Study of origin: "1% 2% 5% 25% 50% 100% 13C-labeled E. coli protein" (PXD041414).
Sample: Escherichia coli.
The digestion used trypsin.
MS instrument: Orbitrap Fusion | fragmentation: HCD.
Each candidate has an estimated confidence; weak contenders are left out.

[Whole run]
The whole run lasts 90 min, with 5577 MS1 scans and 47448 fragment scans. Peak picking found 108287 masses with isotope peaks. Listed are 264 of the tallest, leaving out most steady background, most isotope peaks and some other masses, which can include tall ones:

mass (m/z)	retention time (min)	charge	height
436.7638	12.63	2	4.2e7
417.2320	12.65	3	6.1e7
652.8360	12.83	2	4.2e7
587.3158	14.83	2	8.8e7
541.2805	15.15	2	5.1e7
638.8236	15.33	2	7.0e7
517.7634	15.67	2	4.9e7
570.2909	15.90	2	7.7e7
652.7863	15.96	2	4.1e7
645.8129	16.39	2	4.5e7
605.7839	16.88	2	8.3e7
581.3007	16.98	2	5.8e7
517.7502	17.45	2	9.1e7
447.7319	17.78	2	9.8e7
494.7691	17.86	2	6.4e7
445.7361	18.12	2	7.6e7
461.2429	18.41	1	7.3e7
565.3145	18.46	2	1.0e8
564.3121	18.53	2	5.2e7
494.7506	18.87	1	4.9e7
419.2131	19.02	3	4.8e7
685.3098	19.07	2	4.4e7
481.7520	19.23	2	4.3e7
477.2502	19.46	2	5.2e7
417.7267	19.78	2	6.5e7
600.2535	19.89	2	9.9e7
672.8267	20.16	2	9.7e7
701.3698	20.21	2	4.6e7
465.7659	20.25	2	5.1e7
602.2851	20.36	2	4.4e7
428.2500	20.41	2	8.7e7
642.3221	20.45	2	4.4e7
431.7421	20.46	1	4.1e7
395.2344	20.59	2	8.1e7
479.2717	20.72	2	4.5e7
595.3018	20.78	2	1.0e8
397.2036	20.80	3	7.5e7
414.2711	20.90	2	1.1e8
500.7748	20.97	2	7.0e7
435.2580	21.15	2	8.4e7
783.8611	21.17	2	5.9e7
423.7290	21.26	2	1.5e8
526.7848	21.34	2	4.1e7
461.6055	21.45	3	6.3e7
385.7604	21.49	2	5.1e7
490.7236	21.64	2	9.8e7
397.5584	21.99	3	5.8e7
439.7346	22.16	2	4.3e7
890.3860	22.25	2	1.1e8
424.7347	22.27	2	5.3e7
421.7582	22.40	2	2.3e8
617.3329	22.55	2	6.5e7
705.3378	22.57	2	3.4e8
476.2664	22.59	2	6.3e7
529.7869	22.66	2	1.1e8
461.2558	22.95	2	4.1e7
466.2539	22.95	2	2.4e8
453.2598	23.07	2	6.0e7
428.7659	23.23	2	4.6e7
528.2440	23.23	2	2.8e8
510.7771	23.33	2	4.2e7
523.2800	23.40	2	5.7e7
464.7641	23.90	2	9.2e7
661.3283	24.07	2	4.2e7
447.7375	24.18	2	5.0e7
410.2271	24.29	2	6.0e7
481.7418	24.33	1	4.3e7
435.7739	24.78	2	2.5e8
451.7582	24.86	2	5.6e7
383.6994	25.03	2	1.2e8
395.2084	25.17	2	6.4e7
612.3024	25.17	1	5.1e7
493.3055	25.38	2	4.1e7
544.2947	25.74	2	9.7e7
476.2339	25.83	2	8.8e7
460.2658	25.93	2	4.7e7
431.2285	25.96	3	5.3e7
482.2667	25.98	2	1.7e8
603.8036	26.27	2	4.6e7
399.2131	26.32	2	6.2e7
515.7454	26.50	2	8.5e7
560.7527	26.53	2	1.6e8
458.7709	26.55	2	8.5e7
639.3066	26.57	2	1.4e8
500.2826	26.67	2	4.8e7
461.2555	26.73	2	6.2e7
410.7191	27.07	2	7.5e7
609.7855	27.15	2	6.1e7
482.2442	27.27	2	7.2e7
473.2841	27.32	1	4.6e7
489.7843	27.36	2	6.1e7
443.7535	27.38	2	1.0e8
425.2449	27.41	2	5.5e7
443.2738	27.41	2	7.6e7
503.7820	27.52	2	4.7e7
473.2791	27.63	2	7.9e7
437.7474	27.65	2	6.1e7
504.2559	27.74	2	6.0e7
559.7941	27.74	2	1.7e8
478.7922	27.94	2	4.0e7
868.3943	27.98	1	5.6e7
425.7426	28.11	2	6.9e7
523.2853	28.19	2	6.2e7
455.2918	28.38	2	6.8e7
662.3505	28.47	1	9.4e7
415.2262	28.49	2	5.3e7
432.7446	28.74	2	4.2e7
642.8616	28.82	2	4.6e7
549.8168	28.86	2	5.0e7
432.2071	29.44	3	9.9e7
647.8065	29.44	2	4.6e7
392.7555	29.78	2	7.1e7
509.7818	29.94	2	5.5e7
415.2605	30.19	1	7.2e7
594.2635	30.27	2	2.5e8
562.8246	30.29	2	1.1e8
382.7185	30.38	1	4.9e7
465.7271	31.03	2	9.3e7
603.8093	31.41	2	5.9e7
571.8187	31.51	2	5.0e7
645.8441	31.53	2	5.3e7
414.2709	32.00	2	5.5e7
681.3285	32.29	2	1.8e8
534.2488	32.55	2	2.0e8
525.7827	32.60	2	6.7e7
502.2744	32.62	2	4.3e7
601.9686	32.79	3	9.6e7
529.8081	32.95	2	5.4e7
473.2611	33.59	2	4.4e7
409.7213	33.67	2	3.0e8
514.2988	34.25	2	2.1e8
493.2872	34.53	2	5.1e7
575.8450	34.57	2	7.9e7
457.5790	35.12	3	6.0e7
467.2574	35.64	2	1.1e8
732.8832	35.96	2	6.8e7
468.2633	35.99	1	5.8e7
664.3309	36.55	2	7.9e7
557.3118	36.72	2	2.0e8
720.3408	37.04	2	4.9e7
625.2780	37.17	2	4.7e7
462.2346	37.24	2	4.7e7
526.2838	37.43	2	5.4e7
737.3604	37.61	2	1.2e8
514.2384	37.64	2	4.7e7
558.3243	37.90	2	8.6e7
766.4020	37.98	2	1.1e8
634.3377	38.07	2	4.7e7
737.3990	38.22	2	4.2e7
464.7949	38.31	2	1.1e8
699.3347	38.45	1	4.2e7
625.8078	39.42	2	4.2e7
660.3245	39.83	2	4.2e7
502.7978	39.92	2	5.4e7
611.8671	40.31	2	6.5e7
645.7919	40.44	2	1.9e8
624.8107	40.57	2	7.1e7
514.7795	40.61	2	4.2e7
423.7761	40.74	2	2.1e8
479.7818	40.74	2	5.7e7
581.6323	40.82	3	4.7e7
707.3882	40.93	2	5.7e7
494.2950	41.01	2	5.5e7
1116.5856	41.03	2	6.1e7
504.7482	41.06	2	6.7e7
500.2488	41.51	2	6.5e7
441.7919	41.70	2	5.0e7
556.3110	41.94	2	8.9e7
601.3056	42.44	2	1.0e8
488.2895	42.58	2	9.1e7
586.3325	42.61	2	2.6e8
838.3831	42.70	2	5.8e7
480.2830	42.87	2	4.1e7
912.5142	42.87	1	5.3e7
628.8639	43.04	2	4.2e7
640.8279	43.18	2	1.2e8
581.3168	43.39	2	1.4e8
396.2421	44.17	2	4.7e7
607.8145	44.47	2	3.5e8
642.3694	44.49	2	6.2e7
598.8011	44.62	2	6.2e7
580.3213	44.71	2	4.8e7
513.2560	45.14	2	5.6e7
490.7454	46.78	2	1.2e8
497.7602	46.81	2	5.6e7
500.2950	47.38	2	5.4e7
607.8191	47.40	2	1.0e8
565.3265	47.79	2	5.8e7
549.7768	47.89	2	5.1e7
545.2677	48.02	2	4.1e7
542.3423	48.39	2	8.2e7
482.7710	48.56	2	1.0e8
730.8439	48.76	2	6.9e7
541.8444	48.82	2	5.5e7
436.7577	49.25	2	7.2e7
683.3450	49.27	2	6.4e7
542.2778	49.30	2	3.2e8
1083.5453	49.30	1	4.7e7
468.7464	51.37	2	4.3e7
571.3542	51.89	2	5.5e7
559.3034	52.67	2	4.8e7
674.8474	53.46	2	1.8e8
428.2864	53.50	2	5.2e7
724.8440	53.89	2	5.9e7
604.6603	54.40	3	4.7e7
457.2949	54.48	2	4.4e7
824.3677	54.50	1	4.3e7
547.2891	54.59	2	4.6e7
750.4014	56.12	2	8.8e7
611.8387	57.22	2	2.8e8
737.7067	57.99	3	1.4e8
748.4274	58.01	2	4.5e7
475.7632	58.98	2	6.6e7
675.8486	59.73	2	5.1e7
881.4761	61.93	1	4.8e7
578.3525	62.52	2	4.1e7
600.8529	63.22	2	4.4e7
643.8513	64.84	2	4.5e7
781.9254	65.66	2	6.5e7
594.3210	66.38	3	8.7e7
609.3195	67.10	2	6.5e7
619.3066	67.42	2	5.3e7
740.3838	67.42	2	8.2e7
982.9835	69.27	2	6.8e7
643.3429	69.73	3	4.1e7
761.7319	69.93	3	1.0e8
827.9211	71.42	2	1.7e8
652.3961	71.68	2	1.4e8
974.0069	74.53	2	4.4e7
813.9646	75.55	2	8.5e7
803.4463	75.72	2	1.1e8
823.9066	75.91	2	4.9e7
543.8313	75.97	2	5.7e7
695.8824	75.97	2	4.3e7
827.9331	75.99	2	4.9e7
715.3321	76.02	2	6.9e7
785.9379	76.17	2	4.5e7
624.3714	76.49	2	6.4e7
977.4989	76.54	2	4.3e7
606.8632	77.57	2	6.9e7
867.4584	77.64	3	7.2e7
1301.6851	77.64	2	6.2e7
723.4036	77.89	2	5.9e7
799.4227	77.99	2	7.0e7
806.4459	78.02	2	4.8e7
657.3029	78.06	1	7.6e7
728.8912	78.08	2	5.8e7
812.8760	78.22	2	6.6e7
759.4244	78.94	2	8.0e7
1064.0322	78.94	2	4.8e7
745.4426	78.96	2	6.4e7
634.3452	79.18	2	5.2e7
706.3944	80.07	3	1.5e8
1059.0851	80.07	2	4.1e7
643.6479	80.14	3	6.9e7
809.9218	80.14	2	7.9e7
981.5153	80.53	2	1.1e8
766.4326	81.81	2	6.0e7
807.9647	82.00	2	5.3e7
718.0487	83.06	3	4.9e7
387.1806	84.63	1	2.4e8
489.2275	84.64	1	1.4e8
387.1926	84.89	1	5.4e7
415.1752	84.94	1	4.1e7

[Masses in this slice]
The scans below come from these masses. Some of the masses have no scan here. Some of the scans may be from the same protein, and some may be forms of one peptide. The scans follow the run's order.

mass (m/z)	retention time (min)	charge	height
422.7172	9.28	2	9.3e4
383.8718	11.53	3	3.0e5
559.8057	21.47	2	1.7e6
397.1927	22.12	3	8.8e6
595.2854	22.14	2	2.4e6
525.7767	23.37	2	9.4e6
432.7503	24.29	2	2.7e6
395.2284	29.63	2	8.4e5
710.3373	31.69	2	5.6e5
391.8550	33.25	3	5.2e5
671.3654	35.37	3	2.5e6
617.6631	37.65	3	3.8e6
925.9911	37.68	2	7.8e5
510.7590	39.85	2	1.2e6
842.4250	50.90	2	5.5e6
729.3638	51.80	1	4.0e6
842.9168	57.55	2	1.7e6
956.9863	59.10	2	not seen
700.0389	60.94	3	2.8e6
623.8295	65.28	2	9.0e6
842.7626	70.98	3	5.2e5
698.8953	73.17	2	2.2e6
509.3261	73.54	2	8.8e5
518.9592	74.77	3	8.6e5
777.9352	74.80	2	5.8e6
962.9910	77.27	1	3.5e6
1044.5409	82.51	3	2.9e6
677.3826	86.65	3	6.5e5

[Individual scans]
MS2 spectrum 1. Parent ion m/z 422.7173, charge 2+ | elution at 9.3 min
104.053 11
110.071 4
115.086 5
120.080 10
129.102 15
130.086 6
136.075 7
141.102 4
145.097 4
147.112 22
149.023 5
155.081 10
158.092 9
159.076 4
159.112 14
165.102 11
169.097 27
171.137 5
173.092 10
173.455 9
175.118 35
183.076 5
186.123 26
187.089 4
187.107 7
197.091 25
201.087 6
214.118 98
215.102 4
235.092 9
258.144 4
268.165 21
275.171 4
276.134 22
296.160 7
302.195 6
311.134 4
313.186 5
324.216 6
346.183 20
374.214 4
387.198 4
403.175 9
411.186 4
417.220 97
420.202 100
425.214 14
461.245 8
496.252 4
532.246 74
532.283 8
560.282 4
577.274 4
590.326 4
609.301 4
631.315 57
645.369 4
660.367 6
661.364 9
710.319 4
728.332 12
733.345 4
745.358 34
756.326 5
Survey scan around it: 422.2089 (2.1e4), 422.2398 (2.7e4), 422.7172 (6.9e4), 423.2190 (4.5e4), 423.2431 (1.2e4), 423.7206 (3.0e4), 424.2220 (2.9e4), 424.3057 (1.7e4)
Peptide: VNVDAGNR
Confidence in the match: almost certain, 99%
Alternative assignments: none in contention
Matched peaks:
* 158.092 = y1-NH3
* 175.118 = y1
* 186.123 = a2
* 187.107 = internal-VD-CO
* 197.091 = b2-NH3
* 214.118 = b2
* 215.102 = internal-VD
* 296.160 = b3-NH3
* 313.186 = b3
* 346.183 = y3
* 411.186 = b4-NH3
* 417.220 = y4
* 532.246 = y5
* 631.315 = y6
* 728.332 = y7-NH3
* 745.358 = y7

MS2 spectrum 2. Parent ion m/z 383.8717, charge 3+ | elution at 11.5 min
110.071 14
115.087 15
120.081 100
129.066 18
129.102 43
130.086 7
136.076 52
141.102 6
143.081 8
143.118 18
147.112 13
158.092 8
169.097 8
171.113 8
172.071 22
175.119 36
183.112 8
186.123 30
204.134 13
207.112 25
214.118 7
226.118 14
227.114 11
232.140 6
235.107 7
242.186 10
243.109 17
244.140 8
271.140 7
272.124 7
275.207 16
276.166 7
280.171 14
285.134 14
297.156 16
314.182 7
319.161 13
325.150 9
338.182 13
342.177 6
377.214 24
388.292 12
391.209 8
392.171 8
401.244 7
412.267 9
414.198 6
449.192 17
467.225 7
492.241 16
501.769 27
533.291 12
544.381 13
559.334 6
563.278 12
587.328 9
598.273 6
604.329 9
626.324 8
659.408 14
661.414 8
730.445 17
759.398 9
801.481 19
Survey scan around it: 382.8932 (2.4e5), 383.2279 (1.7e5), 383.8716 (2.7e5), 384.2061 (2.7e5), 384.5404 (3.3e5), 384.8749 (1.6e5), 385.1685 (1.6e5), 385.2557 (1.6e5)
Peptide: FSRPVADTTR
Confidence in the match: almost certain, 99%
Alternative assignments: none in contention
Matched peaks:
* 120.081 = F immonium
* 158.092 = y1-NH3
* 175.119 = y1
* 207.112 = a2
* 235.107 = b2
* 276.166 = y2
* 377.214 = y3
* 391.209 = b3
* 492.241 = y4
* 501.769 = y9²⁺
* 559.334 = a5
* 563.278 = y5
* 587.328 = b5
* 759.398 = y7

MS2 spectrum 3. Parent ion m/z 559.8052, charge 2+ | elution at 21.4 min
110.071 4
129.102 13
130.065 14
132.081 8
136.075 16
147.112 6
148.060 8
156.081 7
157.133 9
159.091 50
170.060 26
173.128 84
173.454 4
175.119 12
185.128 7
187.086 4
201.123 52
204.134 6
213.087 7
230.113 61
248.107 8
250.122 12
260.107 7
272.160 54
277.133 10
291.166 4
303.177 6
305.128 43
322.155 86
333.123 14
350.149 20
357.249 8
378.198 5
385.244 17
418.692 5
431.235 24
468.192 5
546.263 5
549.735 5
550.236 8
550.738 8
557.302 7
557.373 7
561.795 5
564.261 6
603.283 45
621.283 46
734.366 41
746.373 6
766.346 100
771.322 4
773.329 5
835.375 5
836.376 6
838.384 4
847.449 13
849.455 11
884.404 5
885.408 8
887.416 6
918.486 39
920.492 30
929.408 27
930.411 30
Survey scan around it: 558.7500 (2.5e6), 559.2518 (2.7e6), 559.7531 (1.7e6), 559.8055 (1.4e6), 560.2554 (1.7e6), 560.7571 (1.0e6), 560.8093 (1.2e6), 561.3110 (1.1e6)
Peptide: TVAILGGESSGK
Confidence in the match: almost certain, 99%
Alternative assignments: none in contention
Matched peaks:
* 129.102 = y1-H2O
* 147.112 = y1
* 173.128 = a2
* 201.123 = b2
* 204.134 = y2
* 272.160 = b3
* 291.166 = y3
* 357.249 = a4
* 378.198 = y4
* 385.244 = b4
* 564.261 = y6
* 621.283 = y7
* 734.366 = y8
* 847.449 = y9
* 918.486 = y10

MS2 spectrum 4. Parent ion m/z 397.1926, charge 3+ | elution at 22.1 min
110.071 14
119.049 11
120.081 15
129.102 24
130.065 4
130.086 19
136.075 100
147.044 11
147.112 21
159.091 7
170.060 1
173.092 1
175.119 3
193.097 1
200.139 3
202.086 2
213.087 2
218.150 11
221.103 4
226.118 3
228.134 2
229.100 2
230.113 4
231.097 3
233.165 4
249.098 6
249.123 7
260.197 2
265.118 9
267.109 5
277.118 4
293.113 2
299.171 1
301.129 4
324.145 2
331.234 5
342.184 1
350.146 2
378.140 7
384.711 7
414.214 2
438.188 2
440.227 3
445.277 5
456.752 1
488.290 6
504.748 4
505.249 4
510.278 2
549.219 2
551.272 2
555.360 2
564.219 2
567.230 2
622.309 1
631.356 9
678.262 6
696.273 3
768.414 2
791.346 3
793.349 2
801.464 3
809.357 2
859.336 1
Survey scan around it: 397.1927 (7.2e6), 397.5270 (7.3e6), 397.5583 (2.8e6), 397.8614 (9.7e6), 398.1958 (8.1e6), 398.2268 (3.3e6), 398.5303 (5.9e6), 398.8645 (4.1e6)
Peptide: YEEHWNLAK
Confidence in the match: almost certain, 99%
Alternative assignments: none in contention
Matched peaks:
* 110.071 = H immonium
* 129.102 = y1-H2O
* 130.086 = y1-NH3
* 136.075 = Y immonium
* 147.112 = y1
* 159.091 = W immonium
* 200.139 = y2-H2O
* 218.150 = y2
* 228.134 = internal-NL
* 249.098 = internal-EH-H2O
* 265.118 = a2
* 267.109 = internal-EH
* 293.113 = b2
* 299.171 = internal-NLA
* 301.129 = internal-WN
* 324.145 = internal-HW
* 331.234 = y3
* 384.711 = y6²⁺
* 414.214 = internal-WNL
* 438.188 = internal-HWN
* 440.227 = y7-H2O²⁺
* 445.277 = y4
* 504.748 = y8-H2O²⁺
* 505.249 = y8-H2O²⁺ 13C
* 551.272 = internal-HWNL
* 567.230 = internal-EHWN
* 631.356 = y5
* 768.414 = y6
* 859.336 = b6

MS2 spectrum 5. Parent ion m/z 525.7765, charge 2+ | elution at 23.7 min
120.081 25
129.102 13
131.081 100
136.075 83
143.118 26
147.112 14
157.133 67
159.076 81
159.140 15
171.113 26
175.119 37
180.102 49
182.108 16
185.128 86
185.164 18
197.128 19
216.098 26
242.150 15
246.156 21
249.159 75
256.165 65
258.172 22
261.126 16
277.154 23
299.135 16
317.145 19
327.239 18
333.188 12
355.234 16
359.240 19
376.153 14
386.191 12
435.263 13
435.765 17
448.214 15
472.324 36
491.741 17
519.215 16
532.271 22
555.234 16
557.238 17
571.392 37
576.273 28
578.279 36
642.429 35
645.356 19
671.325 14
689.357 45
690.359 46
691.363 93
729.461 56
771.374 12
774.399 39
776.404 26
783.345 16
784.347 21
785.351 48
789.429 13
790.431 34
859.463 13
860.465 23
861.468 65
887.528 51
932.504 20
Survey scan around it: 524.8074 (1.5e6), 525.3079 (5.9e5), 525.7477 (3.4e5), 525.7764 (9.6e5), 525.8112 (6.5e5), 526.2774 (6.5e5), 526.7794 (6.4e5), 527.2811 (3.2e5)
Peptide: YLELAAQDK
Confidence in the match: highly likely, 90%
Alternative assignments: none in contention
Matched peaks:
* 129.102 = y1-H2O
* 136.075 = Y immonium
* 147.112 = y1
* 249.159 = a2
* 277.154 = b2
* 532.271 = y5
* 645.356 = y6
* 774.399 = y7

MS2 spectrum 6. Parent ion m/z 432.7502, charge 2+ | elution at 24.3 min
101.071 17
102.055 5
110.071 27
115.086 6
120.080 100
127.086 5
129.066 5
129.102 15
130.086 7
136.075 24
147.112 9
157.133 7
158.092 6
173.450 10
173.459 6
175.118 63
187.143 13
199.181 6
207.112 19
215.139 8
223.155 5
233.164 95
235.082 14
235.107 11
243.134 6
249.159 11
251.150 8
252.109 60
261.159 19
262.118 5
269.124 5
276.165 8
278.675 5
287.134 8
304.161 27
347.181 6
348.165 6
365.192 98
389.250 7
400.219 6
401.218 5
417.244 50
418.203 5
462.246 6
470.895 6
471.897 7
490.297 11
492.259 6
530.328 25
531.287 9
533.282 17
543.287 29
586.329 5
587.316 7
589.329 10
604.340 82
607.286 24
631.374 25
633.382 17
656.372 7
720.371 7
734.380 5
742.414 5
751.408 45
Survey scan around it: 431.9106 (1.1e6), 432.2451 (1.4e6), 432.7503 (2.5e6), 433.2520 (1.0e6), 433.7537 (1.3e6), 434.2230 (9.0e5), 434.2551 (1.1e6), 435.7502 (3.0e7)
Peptide: IFNTLTR
Confidence in the match: almost certain, 99%
Alternative assignments: none in contention
Matched peaks:
* 120.080 = F immonium
* 158.092 = y1-NH3
* 175.118 = y1
* 233.164 = a2
* 261.159 = b2
* 276.165 = y2
* 389.250 = y3
* 490.297 = y4
* 586.329 = y5-H2O
* 587.316 = y5-NH3
* 589.329 = b5
* 604.340 = y5
* 734.380 = y6-NH3
* 751.408 = y6
Probable second peptide in the scan: NHIPAQTLIER [z=3] - b2 252.109, y2 304.161, b3 365.192, y3 417.244, b4 462.246, y4 530.328, b5 533.282, y5 631.374

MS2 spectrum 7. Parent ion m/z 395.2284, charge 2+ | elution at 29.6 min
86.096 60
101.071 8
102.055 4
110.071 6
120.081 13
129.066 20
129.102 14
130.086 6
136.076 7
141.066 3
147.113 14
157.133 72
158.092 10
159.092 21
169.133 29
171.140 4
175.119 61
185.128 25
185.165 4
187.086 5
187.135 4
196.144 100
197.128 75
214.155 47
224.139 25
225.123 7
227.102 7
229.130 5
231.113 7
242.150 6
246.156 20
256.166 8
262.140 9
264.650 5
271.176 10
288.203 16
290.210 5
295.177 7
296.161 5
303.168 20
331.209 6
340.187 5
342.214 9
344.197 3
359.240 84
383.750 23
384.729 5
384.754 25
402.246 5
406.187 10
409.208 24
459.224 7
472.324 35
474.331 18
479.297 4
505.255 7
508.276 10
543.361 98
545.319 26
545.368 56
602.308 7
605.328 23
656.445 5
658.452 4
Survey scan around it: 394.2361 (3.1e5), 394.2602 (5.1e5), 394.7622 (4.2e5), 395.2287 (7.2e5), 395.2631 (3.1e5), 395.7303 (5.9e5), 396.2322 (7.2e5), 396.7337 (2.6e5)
Peptide: ALPVFDK
Confidence in the match: almost certain, 99%
Alternative assignments: none in contention
Matched peaks:
* 86.096 = L/I immonium
* 120.081 = F immonium
* 129.102 = y1-H2O
* 130.086 = y1-NH3
* 147.113 = y1
* 157.133 = a2
* 185.128 = b2
* 262.140 = y2
* 303.168 = y5²⁺
* 344.197 = internal-PVF
* 409.208 = y3
* 459.224 = internal-PVFD
* 508.276 = y4
* 605.328 = y5

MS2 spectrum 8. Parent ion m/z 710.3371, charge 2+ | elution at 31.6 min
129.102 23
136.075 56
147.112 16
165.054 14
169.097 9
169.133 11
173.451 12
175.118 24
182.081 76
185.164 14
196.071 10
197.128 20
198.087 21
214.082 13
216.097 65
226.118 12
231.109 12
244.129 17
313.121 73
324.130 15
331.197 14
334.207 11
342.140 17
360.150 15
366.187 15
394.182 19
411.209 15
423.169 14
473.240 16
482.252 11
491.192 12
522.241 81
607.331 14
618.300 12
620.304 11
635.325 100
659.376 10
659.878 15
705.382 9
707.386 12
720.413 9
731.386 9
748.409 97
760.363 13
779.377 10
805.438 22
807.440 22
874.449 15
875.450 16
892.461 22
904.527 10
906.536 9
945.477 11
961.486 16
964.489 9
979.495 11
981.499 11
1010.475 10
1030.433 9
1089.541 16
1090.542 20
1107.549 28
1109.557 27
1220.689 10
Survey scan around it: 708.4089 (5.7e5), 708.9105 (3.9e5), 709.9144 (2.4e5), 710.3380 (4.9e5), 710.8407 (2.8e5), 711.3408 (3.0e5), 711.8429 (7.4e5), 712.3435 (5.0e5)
Peptide: AANHQIIGSSQMY
Confidence in the match: almost certain, 99%
Alternative assignments: none in contention
Matched peaks:
* 136.075 = Y immonium
* 182.081 = y1
* 198.087 = internal-SQ-H2O
* 216.097 = internal-SQ
* 313.121 = y2
* 360.150 = internal-GSSQ
* 366.187 = a4
* 394.182 = b4
* 423.169 = y3-H2O
* 522.241 = b5
* 607.331 = a6
* 618.300 = b6-NH3
* 635.325 = b6
* 720.413 = a7
* 731.386 = b7-NH3
* 748.409 = b7
* 874.449 = b9-H2O
* 875.450 = b9-H2O 13C
* 892.461 = b9
* 961.486 = b10-H2O
* 979.495 = b10
* 1089.541 = b11-H2O
* 1090.542 = b11-H2O 13C
* 1107.549 = b11

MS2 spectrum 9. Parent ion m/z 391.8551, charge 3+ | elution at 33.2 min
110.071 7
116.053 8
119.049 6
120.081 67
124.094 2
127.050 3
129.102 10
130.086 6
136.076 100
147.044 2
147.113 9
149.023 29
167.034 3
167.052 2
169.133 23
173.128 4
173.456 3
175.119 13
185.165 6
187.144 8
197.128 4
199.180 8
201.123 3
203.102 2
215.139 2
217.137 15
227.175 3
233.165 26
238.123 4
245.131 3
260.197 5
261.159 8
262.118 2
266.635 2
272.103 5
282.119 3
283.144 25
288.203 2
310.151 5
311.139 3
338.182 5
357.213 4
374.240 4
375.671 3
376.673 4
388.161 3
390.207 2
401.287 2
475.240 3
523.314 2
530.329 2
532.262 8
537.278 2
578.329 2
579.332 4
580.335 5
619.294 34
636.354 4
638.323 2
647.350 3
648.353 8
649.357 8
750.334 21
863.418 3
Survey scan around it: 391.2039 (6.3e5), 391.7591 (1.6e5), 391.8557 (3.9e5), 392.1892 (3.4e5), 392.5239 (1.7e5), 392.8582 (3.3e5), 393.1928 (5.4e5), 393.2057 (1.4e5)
Peptide: YFLMSGHYR
Confidence in the match: almost certain, 99%
Alternative assignments: none in contention
Matched peaks:
* 110.071 = H immonium
* 120.081 = F immonium
* 136.076 = Y immonium
* 175.119 = y1
* 217.137 = internal-LM-CO
* 233.165 = internal-FL-CO
* 238.123 = y3²⁺
* 245.131 = internal-LM
* 261.159 = internal-FL
* 266.635 = y4²⁺
* 282.119 = internal-SGH
* 283.144 = a2
* 310.151 = y5²⁺
* 311.139 = b2
* 338.182 = y2
* 375.671 = y6²⁺
* 475.240 = y3
* 532.262 = y4
* 619.294 = y5
* 750.334 = y6
* 863.418 = y7

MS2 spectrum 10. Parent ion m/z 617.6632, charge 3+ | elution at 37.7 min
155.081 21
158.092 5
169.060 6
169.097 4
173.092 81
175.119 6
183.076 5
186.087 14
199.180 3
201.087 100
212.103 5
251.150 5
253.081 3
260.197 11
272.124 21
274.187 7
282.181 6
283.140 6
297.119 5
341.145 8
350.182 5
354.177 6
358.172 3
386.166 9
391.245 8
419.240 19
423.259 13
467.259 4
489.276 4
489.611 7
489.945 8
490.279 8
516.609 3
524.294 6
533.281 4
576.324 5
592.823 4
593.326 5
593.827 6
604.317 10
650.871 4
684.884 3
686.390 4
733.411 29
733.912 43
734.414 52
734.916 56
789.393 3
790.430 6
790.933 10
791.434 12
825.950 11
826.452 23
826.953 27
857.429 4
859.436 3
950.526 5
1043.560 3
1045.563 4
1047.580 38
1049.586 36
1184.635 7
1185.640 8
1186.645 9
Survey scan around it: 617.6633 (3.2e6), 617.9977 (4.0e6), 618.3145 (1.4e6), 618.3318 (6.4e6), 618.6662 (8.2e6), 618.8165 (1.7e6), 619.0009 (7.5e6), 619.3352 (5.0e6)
Peptide: AEANPALHPGQSAAIYLK
Confidence in the match: almost certain, 99%
Alternative assignments: none in contention
Matched peaks:
* 155.081 = internal-PG
* 158.092 = internal-AN-CO
* 169.097 = internal-PA
* 173.092 = a2
* 183.076 = b2-H2O
* 186.087 = internal-AN
* 201.087 = b2
* 212.103 = internal-NP
* 251.150 = internal-LH
* 260.197 = y2
* 272.124 = b3
* 282.181 = internal-PAL
* 283.140 = internal-ANP
* 354.177 = internal-ANPA
* 358.172 = a4
* 386.166 = b4
* 419.240 = internal-PALH
* 423.259 = y3
* 467.259 = y9-NH3²⁺
* 524.294 = y10²⁺
* 592.823 = y11²⁺
* 593.326 = y11²⁺ 13C
* 593.827 = y11²⁺ 13C2
* 684.884 = y13²⁺
* 733.411 = y14²⁺
* 733.912 = y14²⁺ 13C
* 734.414 = y14²⁺ 13C2
* 734.916 = y14²⁺ 13C3
* 790.430 = y15²⁺
* 790.933 = y15²⁺ 13C
* 791.434 = y15²⁺ 13C2
* 825.950 = y16²⁺
* 950.526 = y9
* 1047.580 = y10
* 1184.635 = y11
* 1185.640 = y11 13C
* 1186.645 = y11 13C2

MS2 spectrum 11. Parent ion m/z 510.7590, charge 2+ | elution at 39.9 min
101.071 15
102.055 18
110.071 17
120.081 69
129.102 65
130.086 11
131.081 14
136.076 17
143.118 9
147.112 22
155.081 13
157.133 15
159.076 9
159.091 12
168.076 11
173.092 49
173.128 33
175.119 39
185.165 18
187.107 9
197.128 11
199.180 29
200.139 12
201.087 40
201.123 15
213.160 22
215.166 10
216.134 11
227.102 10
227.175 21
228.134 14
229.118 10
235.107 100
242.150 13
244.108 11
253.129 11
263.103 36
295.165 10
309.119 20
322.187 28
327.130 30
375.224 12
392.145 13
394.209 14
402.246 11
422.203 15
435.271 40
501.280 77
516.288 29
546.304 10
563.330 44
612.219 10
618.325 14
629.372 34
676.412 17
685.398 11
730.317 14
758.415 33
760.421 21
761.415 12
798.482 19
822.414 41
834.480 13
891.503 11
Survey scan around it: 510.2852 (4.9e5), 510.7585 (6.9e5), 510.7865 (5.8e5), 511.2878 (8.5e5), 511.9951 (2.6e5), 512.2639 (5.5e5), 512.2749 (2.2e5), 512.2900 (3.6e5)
Peptide: DFELNGGIR
Confidence in the match: almost certain, 99%
Alternative assignments: none in contention
Matched peaks:
* 102.055 = E immonium
* 120.081 = F immonium
* 175.119 = y1
* 228.134 = internal-GGI
* 235.107 = a2
* 263.103 = b2
* 392.145 = b3
* 402.246 = y4
* 516.288 = y5
* 629.372 = y6
* 758.415 = y7
Probable second peptide in the scan: QGGTLQLFR [z=2] - y2 322.187, y3 435.271, y4 563.330, y5 676.412, y7 834.480, y8 891.503

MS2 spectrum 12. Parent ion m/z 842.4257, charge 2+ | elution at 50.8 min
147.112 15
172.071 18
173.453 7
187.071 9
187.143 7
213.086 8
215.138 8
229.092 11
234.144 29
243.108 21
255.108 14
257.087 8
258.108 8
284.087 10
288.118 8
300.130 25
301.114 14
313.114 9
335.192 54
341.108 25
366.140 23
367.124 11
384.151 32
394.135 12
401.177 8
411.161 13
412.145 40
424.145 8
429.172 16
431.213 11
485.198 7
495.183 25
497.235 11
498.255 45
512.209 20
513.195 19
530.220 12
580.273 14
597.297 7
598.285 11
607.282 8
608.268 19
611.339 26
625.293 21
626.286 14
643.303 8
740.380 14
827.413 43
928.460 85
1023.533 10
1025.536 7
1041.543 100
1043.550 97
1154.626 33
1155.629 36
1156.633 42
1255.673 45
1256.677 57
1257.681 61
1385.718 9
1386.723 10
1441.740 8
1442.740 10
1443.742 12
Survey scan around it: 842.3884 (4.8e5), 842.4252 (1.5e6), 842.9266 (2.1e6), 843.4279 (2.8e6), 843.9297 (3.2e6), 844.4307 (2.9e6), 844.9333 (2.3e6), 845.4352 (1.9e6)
Peptide: AGNGETILTSELYTSK
Confidence in the match: almost certain, 99%
Alternative assignments: none in contention
Matched peaks:
* 147.112 = y1
* 172.071 = internal-GN
* 187.071 = internal-GE
* 187.143 = internal-TI-CO
* 215.138 = internal-TI
* 229.092 = internal-GNG
* 234.144 = y2
* 243.108 = b3
* 288.118 = internal-GET
* 300.130 = b4
* 301.114 = internal-NGE
* 335.192 = y3
* 401.177 = a5
* 411.161 = b5-H2O
* 412.145 = b5-NH3
* 429.172 = b5
* 431.213 = internal-LTSE
* 498.255 = y4
* 512.209 = b6-H2O
* 513.195 = b6-NH3
* 530.220 = b6
* 611.339 = y5
* 625.293 = b7-H2O
* 643.303 = b7
* 740.380 = y6
* 827.413 = y7
* 928.460 = y8
* 1023.533 = y9-H2O
* 1041.543 = y9
* 1154.626 = y10
* 1155.629 = y10 13C
* 1156.633 = y10 13C2
* 1255.673 = y11
* 1256.677 = y11 13C
* 1257.681 = y11 13C2
* 1441.740 = y13
* 1442.740 = y13 13C
* 1443.742 = y13 13C2

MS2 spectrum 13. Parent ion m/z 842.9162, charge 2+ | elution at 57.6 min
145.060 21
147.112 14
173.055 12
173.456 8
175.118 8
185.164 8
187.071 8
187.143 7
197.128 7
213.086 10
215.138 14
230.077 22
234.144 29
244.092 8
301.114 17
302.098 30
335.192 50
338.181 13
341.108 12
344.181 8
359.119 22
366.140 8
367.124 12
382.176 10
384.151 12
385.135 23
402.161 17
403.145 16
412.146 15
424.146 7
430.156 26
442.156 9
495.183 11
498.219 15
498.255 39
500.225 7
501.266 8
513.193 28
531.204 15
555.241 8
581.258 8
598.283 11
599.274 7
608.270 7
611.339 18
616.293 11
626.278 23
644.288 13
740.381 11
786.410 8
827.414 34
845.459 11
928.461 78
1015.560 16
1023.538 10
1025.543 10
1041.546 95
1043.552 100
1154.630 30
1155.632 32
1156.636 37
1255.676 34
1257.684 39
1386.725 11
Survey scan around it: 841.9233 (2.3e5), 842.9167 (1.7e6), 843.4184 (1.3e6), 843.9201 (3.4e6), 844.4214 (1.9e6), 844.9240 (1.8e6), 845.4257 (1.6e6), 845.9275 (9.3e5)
Against scan 12, the neutral mass is about 0.98 Da heavier. Recurring here: scan 12's y4, y5, y6, y7, y8, y9, y10 and y11. Shifted by that mass: that scan's b3 to 244.092, b4 to 301.114, b5 to 430.156, b6 to 531.204, b7 to 644.288.
Peptide: AGN(+0.98)GETILTSELYTSK
Confidence in the match: highly likely, 95%
Alternative assignments: none in contention
Matched peaks:
* 145.060 = internal-GN(+0.98)-CO
* 147.112 = y1
* 173.055 = internal-GN(+0.98)
* 187.071 = internal-GE
* 187.143 = internal-TI-CO
* 197.128 = internal-TI-H2O
* 215.138 = internal-TI
* 230.077 = internal-GN(+0.98)G
* 234.144 = y2
* 244.092 = b3
* 301.114 = b4
* 302.098 = internal-N(+0.98)GE
* 335.192 = y3
* 344.181 = internal-ETI
* 359.119 = internal-GN(+0.98)GE
* 402.161 = a5
* 403.145 = internal-N(+0.98)GET
* 412.146 = b5-H2O
* 430.156 = b5
* 498.255 = y4
* 513.193 = b6-H2O
* 531.204 = b6
* 611.339 = y5
* 616.293 = a7
* 626.278 = b7-H2O
* 644.288 = b7
* 740.381 = y6
* 827.414 = y7
* 928.461 = y8
* 1023.538 = y9-H2O
* 1041.546 = y9
* 1154.630 = y10
* 1155.632 = y10 13C
* 1156.636 = y10 13C2
* 1255.676 = y11

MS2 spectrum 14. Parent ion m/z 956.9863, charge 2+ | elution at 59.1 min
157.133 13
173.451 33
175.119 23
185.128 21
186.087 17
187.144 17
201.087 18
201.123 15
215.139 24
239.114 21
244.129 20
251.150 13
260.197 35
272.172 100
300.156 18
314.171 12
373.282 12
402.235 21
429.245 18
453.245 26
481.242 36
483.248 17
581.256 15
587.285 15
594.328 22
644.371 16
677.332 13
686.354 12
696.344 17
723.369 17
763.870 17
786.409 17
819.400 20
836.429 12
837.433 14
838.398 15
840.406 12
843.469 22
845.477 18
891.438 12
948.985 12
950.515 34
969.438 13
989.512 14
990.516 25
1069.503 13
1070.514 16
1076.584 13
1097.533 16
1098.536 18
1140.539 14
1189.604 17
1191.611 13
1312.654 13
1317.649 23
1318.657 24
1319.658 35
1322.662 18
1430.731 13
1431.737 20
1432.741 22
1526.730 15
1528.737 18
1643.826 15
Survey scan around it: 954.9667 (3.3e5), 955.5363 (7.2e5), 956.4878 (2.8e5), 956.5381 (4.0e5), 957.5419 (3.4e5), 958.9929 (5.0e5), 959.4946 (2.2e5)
Peptide: IETHLEDMVAQANAQLK as its M+2 isotope
Confidence in the match: almost certain, 99%
Alternative assignments: none in contention
Matched peaks:
* 215.139 = a2
* 260.197 = y2
* 453.245 = a4
* 481.242 = b4
* 594.328 = b5
* 644.371 = y6
* 723.369 = b6
* 838.398 = b7
* 843.469 = y8
* 969.438 = b8
* 1317.649 = y12
* 1318.657 = y12 13C
* 1319.658 = y12 13C2
* 1430.731 = y13
* 1431.737 = y13 13C
* 1432.741 = y13 13C2

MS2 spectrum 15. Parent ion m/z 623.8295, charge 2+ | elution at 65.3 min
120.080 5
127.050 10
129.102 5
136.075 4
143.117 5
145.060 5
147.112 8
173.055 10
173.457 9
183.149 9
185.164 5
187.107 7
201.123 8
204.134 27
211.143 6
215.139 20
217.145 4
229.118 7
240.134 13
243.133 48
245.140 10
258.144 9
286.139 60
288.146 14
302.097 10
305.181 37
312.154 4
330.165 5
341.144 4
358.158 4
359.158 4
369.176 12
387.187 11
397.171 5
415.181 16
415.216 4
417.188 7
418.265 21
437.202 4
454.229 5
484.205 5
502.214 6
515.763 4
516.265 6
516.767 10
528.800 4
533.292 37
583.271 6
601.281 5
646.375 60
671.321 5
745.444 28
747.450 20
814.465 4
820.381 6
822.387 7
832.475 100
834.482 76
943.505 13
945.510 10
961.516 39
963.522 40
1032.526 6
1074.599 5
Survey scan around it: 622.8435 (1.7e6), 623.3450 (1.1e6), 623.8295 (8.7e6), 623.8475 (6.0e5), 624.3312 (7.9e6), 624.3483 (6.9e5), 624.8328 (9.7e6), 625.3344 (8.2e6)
Peptide: GDLESVLDLTGK
Confidence in the match: almost certain, 99%
Alternative assignments: none in contention
Matched peaks:
* 129.102 = y1-H2O
* 145.060 = a2
* 147.112 = y1
* 173.055 = b2
* 187.107 = y2-NH3
* 201.123 = internal-DL-CO
* 204.134 = y2
* 215.139 = internal-LT
* 229.118 = internal-DL
* 243.133 = internal-LE
* 258.144 = a3
* 286.139 = b3
* 305.181 = y3
* 312.154 = internal-LES-H2O
* 330.165 = internal-LES
* 358.158 = internal-DLE
* 387.187 = a4
* 397.171 = b4-H2O
* 415.181 = b4
* 415.216 = internal-SVLD
* 418.265 = y4
* 484.205 = b5-H2O
* 502.214 = b5
* 516.265 = y5-NH3
* 528.800 = y10-H2O²⁺
* 533.292 = y5
* 583.271 = b6-H2O
* 601.281 = b6
* 646.375 = y6
* 745.444 = y7
* 814.465 = y8-H2O
* 832.475 = y8
* 943.505 = y9-H2O
* 961.516 = y9
* 1074.599 = y10

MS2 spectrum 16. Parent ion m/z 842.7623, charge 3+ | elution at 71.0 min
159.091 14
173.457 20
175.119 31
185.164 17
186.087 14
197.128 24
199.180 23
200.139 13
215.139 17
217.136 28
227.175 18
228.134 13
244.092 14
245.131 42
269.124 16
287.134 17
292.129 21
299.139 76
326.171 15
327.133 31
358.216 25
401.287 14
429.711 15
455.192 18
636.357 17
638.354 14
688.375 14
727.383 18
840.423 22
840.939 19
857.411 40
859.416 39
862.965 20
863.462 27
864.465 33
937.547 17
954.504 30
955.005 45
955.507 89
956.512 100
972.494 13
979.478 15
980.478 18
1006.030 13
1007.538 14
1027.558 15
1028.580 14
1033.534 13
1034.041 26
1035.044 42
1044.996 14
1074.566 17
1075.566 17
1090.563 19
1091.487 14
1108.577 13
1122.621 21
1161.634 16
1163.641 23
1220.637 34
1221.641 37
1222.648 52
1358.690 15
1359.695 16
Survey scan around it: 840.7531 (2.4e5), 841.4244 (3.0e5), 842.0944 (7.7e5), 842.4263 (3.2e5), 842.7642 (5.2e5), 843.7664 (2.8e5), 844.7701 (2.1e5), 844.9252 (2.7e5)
Peptide: unassigned

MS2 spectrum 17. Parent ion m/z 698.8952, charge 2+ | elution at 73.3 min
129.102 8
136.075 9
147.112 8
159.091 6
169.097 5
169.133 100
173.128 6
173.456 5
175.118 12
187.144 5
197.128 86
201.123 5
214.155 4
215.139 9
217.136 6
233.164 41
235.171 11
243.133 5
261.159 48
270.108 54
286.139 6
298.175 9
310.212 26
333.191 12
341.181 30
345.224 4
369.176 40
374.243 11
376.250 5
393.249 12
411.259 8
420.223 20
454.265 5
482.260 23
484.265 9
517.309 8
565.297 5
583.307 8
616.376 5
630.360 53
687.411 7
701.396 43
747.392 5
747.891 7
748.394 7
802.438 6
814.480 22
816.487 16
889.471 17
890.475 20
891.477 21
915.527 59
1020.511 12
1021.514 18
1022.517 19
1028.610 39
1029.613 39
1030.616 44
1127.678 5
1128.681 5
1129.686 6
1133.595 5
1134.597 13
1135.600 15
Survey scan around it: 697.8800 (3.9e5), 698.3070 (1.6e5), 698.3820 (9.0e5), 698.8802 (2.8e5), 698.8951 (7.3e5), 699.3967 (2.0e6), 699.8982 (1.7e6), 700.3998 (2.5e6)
Peptide: GDPVITIAPLSWK
Confidence in the match: almost certain, 99%
Alternative assignments: none in contention
Matched peaks:
* 129.102 = y1-H2O
* 147.112 = y1
* 159.091 = W immonium
* 270.108 = b3
* 298.175 = internal-PLS
* 310.212 = internal-PVI
* 333.191 = y2
* 341.181 = a4
* 369.176 = b4
* 411.259 = internal-PVIT
* 420.223 = y3
* 454.265 = a5
* 482.260 = b5
* 565.297 = b6-H2O
* 583.307 = b6
* 630.360 = y5
* 701.396 = y6
* 814.480 = y7
* 915.527 = y8
* 1028.610 = y9
* 1029.613 = y9 13C
* 1030.616 = y9 13C2
* 1127.678 = y10
* 1128.681 = y10 13C
* 1129.686 = y10 13C2
Probable second peptide in the scan: LFLMSDAVTAGLR [z=2] - y1 175.118, b2 261.159, y3 345.224, b3 374.243, y5 517.309, y6 616.376, y7 687.411, y8 802.438, y9 889.471, y10 1020.511, y11 1133.595

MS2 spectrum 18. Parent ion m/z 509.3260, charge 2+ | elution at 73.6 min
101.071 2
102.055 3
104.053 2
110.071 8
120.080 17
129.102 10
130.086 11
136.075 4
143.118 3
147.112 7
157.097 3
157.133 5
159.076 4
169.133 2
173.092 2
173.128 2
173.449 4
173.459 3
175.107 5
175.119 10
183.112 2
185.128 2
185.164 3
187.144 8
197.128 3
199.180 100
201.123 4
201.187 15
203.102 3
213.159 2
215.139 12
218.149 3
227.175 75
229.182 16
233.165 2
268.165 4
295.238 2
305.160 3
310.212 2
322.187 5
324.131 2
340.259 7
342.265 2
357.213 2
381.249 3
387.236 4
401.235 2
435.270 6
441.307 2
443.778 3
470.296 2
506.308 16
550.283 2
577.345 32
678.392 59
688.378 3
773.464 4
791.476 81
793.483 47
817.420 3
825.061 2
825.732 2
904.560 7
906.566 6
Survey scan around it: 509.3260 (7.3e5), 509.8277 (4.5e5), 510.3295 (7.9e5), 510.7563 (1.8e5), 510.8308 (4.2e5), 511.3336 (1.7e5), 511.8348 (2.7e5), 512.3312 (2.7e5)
Peptide: LLLTAALFR
Confidence in the match: almost certain, 99%
Alternative assignments: none in contention
Matched peaks:
* 120.080 = F immonium
* 157.133 = internal-AL-CO
* 173.092 = internal-TA
* 175.119 = y1
* 185.128 = internal-AL
* 187.144 = internal-LT-CO
* 197.128 = internal-LT-H2O
* 199.180 = a2
* 215.139 = internal-LT
* 227.175 = b2
* 305.160 = y2-NH3
* 322.187 = y2
* 340.259 = b3
* 357.213 = internal-LTAA
* 387.236 = y7-H2O²⁺
* 435.270 = y3
* 441.307 = b4
* 443.778 = y8-H2O²⁺
* 506.308 = y4
* 577.345 = y5
* 678.392 = y6
* 773.464 = y7-H2O
* 791.476 = y7
* 904.560 = y8

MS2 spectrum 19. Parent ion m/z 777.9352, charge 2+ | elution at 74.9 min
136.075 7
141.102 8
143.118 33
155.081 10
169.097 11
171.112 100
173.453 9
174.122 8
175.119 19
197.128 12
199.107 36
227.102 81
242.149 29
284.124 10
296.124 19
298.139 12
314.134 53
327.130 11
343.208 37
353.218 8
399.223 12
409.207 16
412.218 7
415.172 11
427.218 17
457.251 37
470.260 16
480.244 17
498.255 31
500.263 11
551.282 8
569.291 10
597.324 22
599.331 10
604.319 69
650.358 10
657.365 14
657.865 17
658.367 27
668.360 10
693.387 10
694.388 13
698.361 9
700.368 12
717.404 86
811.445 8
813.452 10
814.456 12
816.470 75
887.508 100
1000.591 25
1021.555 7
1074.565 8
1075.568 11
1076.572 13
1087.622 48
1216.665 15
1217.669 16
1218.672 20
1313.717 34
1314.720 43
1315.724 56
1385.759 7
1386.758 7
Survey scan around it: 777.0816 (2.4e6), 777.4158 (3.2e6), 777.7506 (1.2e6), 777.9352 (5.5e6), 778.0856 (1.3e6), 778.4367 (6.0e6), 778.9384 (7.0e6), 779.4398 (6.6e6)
Peptide: VAAPESLAVLFNPAR
Confidence in the match: almost certain, 99%
Alternative assignments: none in contention
Matched peaks:
* 141.102 = internal-AP-CO
* 143.118 = a2
* 169.097 = internal-AP
* 171.112 = b2
* 175.119 = y1
* 199.107 = internal-PE-CO
* 227.102 = internal-PE
* 242.149 = b3
* 296.124 = internal-PES-H2O
* 298.139 = internal-APE
* 314.134 = internal-PES
* 343.208 = y3
* 427.218 = internal-PESL
* 457.251 = y4
* 498.255 = internal-PESLA
* 597.324 = internal-PESLAV
* 604.319 = y5
* 657.365 = y12²⁺
* 657.865 = y12²⁺ 13C
* 658.367 = y12²⁺ 13C2
* 668.360 = b7
* 717.404 = y6
* 816.470 = y7
* 887.508 = y8
* 1000.591 = y9
* 1087.622 = y10
* 1216.665 = y11
* 1217.669 = y11 13C
* 1218.672 = y11 13C2
* 1313.717 = y12
* 1314.720 = y12 13C
* 1315.724 = y12 13C2

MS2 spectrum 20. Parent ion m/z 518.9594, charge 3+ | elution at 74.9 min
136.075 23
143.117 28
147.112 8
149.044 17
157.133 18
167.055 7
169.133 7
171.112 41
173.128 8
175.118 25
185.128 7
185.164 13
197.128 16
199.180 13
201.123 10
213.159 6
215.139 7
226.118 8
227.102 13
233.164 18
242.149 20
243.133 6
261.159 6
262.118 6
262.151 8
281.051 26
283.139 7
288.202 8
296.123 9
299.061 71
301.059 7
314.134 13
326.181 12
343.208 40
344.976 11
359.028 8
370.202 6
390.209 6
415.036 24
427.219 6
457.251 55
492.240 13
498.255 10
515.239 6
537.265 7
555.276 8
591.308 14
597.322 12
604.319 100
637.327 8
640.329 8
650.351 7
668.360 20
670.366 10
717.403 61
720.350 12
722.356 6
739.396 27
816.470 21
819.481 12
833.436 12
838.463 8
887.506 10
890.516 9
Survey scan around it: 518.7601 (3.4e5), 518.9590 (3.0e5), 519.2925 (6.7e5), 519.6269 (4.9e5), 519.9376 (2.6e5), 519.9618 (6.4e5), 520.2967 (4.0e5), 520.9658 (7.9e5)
The same neutral mass as scan 19, at another charge and at about the same time. The peaks in common include that scan's b7, y1, y3, y4, y5, y6, y7 and y8.
Peptide: VAAPESLAVLFNPAR
Confidence in the match: almost certain, 99%
Alternative assignments: none in contention
Matched peaks:
* 143.117 = a2
* 157.133 = internal-LA-CO
* 171.112 = b2
* 173.128 = internal-SL-CO
* 175.118 = y1
* 185.128 = internal-LA
* 185.164 = internal-VL-CO
* 201.123 = internal-SL
* 213.159 = internal-VL
* 227.102 = internal-PE
* 233.164 = internal-LF-CO
* 242.149 = b3
* 261.159 = internal-LF
* 262.118 = internal-FN
* 283.139 = internal-NPA
* 296.123 = internal-PES-H2O
* 314.134 = internal-PES
* 326.181 = y3-NH3
* 343.208 = y3
* 427.219 = internal-PESL
* 457.251 = y4
* 498.255 = internal-PESLA
* 537.265 = b6-H2O
* 555.276 = b6
* 597.322 = internal-PESLAV
* 604.319 = y5
* 650.351 = b7-H2O
* 668.360 = b7
* 717.403 = y6
* 739.396 = b8
* 816.470 = y7
* 838.463 = b9
* 887.506 = y8

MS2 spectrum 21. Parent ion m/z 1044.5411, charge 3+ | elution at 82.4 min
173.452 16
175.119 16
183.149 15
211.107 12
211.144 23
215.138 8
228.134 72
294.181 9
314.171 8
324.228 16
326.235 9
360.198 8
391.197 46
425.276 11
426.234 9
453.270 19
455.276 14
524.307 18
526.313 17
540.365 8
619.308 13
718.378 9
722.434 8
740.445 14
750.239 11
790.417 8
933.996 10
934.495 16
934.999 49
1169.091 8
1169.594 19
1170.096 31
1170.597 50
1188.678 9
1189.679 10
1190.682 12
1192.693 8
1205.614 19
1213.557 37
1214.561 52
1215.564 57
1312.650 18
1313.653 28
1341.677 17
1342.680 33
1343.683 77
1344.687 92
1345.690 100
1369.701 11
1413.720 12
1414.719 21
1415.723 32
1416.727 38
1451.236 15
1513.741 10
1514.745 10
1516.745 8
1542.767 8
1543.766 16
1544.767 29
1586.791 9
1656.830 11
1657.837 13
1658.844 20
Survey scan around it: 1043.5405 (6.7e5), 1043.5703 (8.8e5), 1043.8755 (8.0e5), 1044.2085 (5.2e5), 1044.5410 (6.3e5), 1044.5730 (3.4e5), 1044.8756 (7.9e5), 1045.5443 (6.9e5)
Peptide: YLELAAQDKSIHTIDATQPLEAVM(+15.99)DAIR as its M+3 isotope
Confidence in the match: less likely, 30%
Alternative assignments: none in contention
Matched peaks:
* 175.119 = y1
* 1169.594 = b21²⁺
* 1170.096 = b21²⁺ 13C
* 1170.597 = y21²⁺
* 1341.677 = y12-H2O
* 1342.680 = y12-NH3
* 1343.683 = y12-NH3 13C
* 1344.687 = y12-NH3 13C2
* 1345.690 = y12-NH3 13C3
* 1369.701 = b12
* 1413.720 = y13-NH3
* 1414.719 = y13-NH3 13C
* 1415.723 = y13-NH3 13C2
* 1416.727 = y13-NH3 13C3
* 1658.844 = y15

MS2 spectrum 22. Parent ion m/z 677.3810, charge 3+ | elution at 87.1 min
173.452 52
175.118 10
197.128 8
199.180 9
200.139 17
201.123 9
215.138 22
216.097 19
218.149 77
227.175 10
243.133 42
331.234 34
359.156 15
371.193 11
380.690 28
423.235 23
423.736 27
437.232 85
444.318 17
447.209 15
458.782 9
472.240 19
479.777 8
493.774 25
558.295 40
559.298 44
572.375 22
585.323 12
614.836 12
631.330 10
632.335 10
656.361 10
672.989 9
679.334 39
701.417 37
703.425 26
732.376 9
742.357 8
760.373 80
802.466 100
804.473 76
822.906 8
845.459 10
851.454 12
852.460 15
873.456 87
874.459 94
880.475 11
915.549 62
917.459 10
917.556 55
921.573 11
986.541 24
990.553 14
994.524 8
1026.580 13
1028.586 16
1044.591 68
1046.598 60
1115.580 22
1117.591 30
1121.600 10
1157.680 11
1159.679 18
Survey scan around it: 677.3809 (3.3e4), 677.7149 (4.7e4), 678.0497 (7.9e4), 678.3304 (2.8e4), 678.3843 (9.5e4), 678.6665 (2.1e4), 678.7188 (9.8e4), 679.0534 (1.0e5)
Peptide: ATHHIAEIIELTEQLIAK
Confidence in the match: almost certain, 99%
Alternative assignments: none in contention
Matched peaks:
* 197.128 = internal-LT-H2O
* 199.180 = internal-II-CO
* 200.139 = y2-H2O
* 201.123 = y2-NH3
* 215.138 = internal-LT
* 218.149 = y2
* 227.175 = internal-II
* 243.133 = internal-EI
* 331.234 = y3
* 359.156 = internal-TEQ
* 371.193 = internal-EQL
* 380.690 = b7²⁺
* 437.232 = b8²⁺
* 444.318 = y4
* 447.209 = b4
* 472.240 = internal-LTEQ
* 493.774 = b9²⁺
* 558.295 = b10²⁺
* 572.375 = y5
* 614.836 = b11²⁺
* 631.330 = b6
* 656.361 = b12-H2O²⁺
* 701.417 = y6
* 732.376 = a7
* 742.357 = b7-H2O
* 760.373 = b7
* 802.466 = y7
* 845.459 = a8
* 873.456 = b8
* 874.459 = b8 13C
* 915.549 = y8
* 986.541 = b9
* 1026.580 = y9-H2O
* 1044.591 = y9
* 1115.580 = b10
* 1157.680 = y10

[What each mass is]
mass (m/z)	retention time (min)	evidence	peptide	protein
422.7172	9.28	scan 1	VNVDAGNR	bamA
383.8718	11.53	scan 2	FSRPVADTTR	fiu
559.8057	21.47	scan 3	TVAILGGESSGK	nadR
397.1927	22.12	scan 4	YEEHWNLAK	pheT
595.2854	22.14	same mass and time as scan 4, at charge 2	YEEHWNLAK	pheT
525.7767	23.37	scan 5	YLELAAQDK	tmk
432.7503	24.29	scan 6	IFNTLTR	cysS
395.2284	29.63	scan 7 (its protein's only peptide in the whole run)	ALPVFDK	yceB (rests on one peptide)
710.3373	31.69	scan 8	AANHQIIGSSQMY	yegP
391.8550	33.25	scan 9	YFLMSGHYR	cysS
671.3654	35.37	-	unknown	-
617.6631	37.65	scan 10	AEANPALHPGQSAAIYLK	pheT
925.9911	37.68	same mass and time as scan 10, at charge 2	AEANPALHPGQSAAIYLK	pheT
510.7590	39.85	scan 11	DFELNGGIR	fiu
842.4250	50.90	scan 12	AGNGETILTSELYTSK	yegP
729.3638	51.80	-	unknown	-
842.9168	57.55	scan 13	AGN(+0.98)GETILTSELYTSK	yegP
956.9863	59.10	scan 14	IETHLEDMVAQANAQLK as its M+2 isotope	ydgA
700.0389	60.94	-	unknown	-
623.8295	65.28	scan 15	GDLESVLDLTGK	pheT
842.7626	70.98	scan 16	unknown	-
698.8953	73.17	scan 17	GDPVITIAPLSWK	ydgA
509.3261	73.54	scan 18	LLLTAALFR	fiu
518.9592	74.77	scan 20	VAAPESLAVLFNPAR	yncE
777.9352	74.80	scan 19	VAAPESLAVLFNPAR	yncE
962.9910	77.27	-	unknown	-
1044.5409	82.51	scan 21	YLELAAQDKSIHTIDATQPLEAVM(+15.99)DAIR as its M+3 isotope (only a guess)	tmk, if the peptide is right
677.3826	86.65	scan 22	ATHHIAEIIELTEQLIAK	cysS

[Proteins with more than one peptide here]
- Scans 2, 11 and 18: 3 peptides of Catecholate siderophore receptor Fiu (fiu, P75780). These scans cover residues 64-73, 459-467 and 582-590 of its 760 residues.
- Scans 4, 10 and 15: 3 peptides of Phenylalanine--tRNA ligase beta subunit (pheT, Q8XE32). These scans cover residues 601-609, 619-630 and 638-655 of its 795 residues.
- Scans 6, 9 and 22: 3 peptides of Cysteine--tRNA ligase (cysS, Q8XCT9). These scans cover residues 4-10, 114-131 and 291-299 of its 461 residues.
- Scans 8, 12 and 13: 2 peptides of UPF0339 protein YegP (yegP, Q8X7I0). These scans cover residues 21-36 and 72-84 of its 110 residues.
- Scans 14 and 17: 2 peptides of Protein YdgA (ydgA, P77804). These scans cover residues 29-45 and 352-364 of its 502 residues.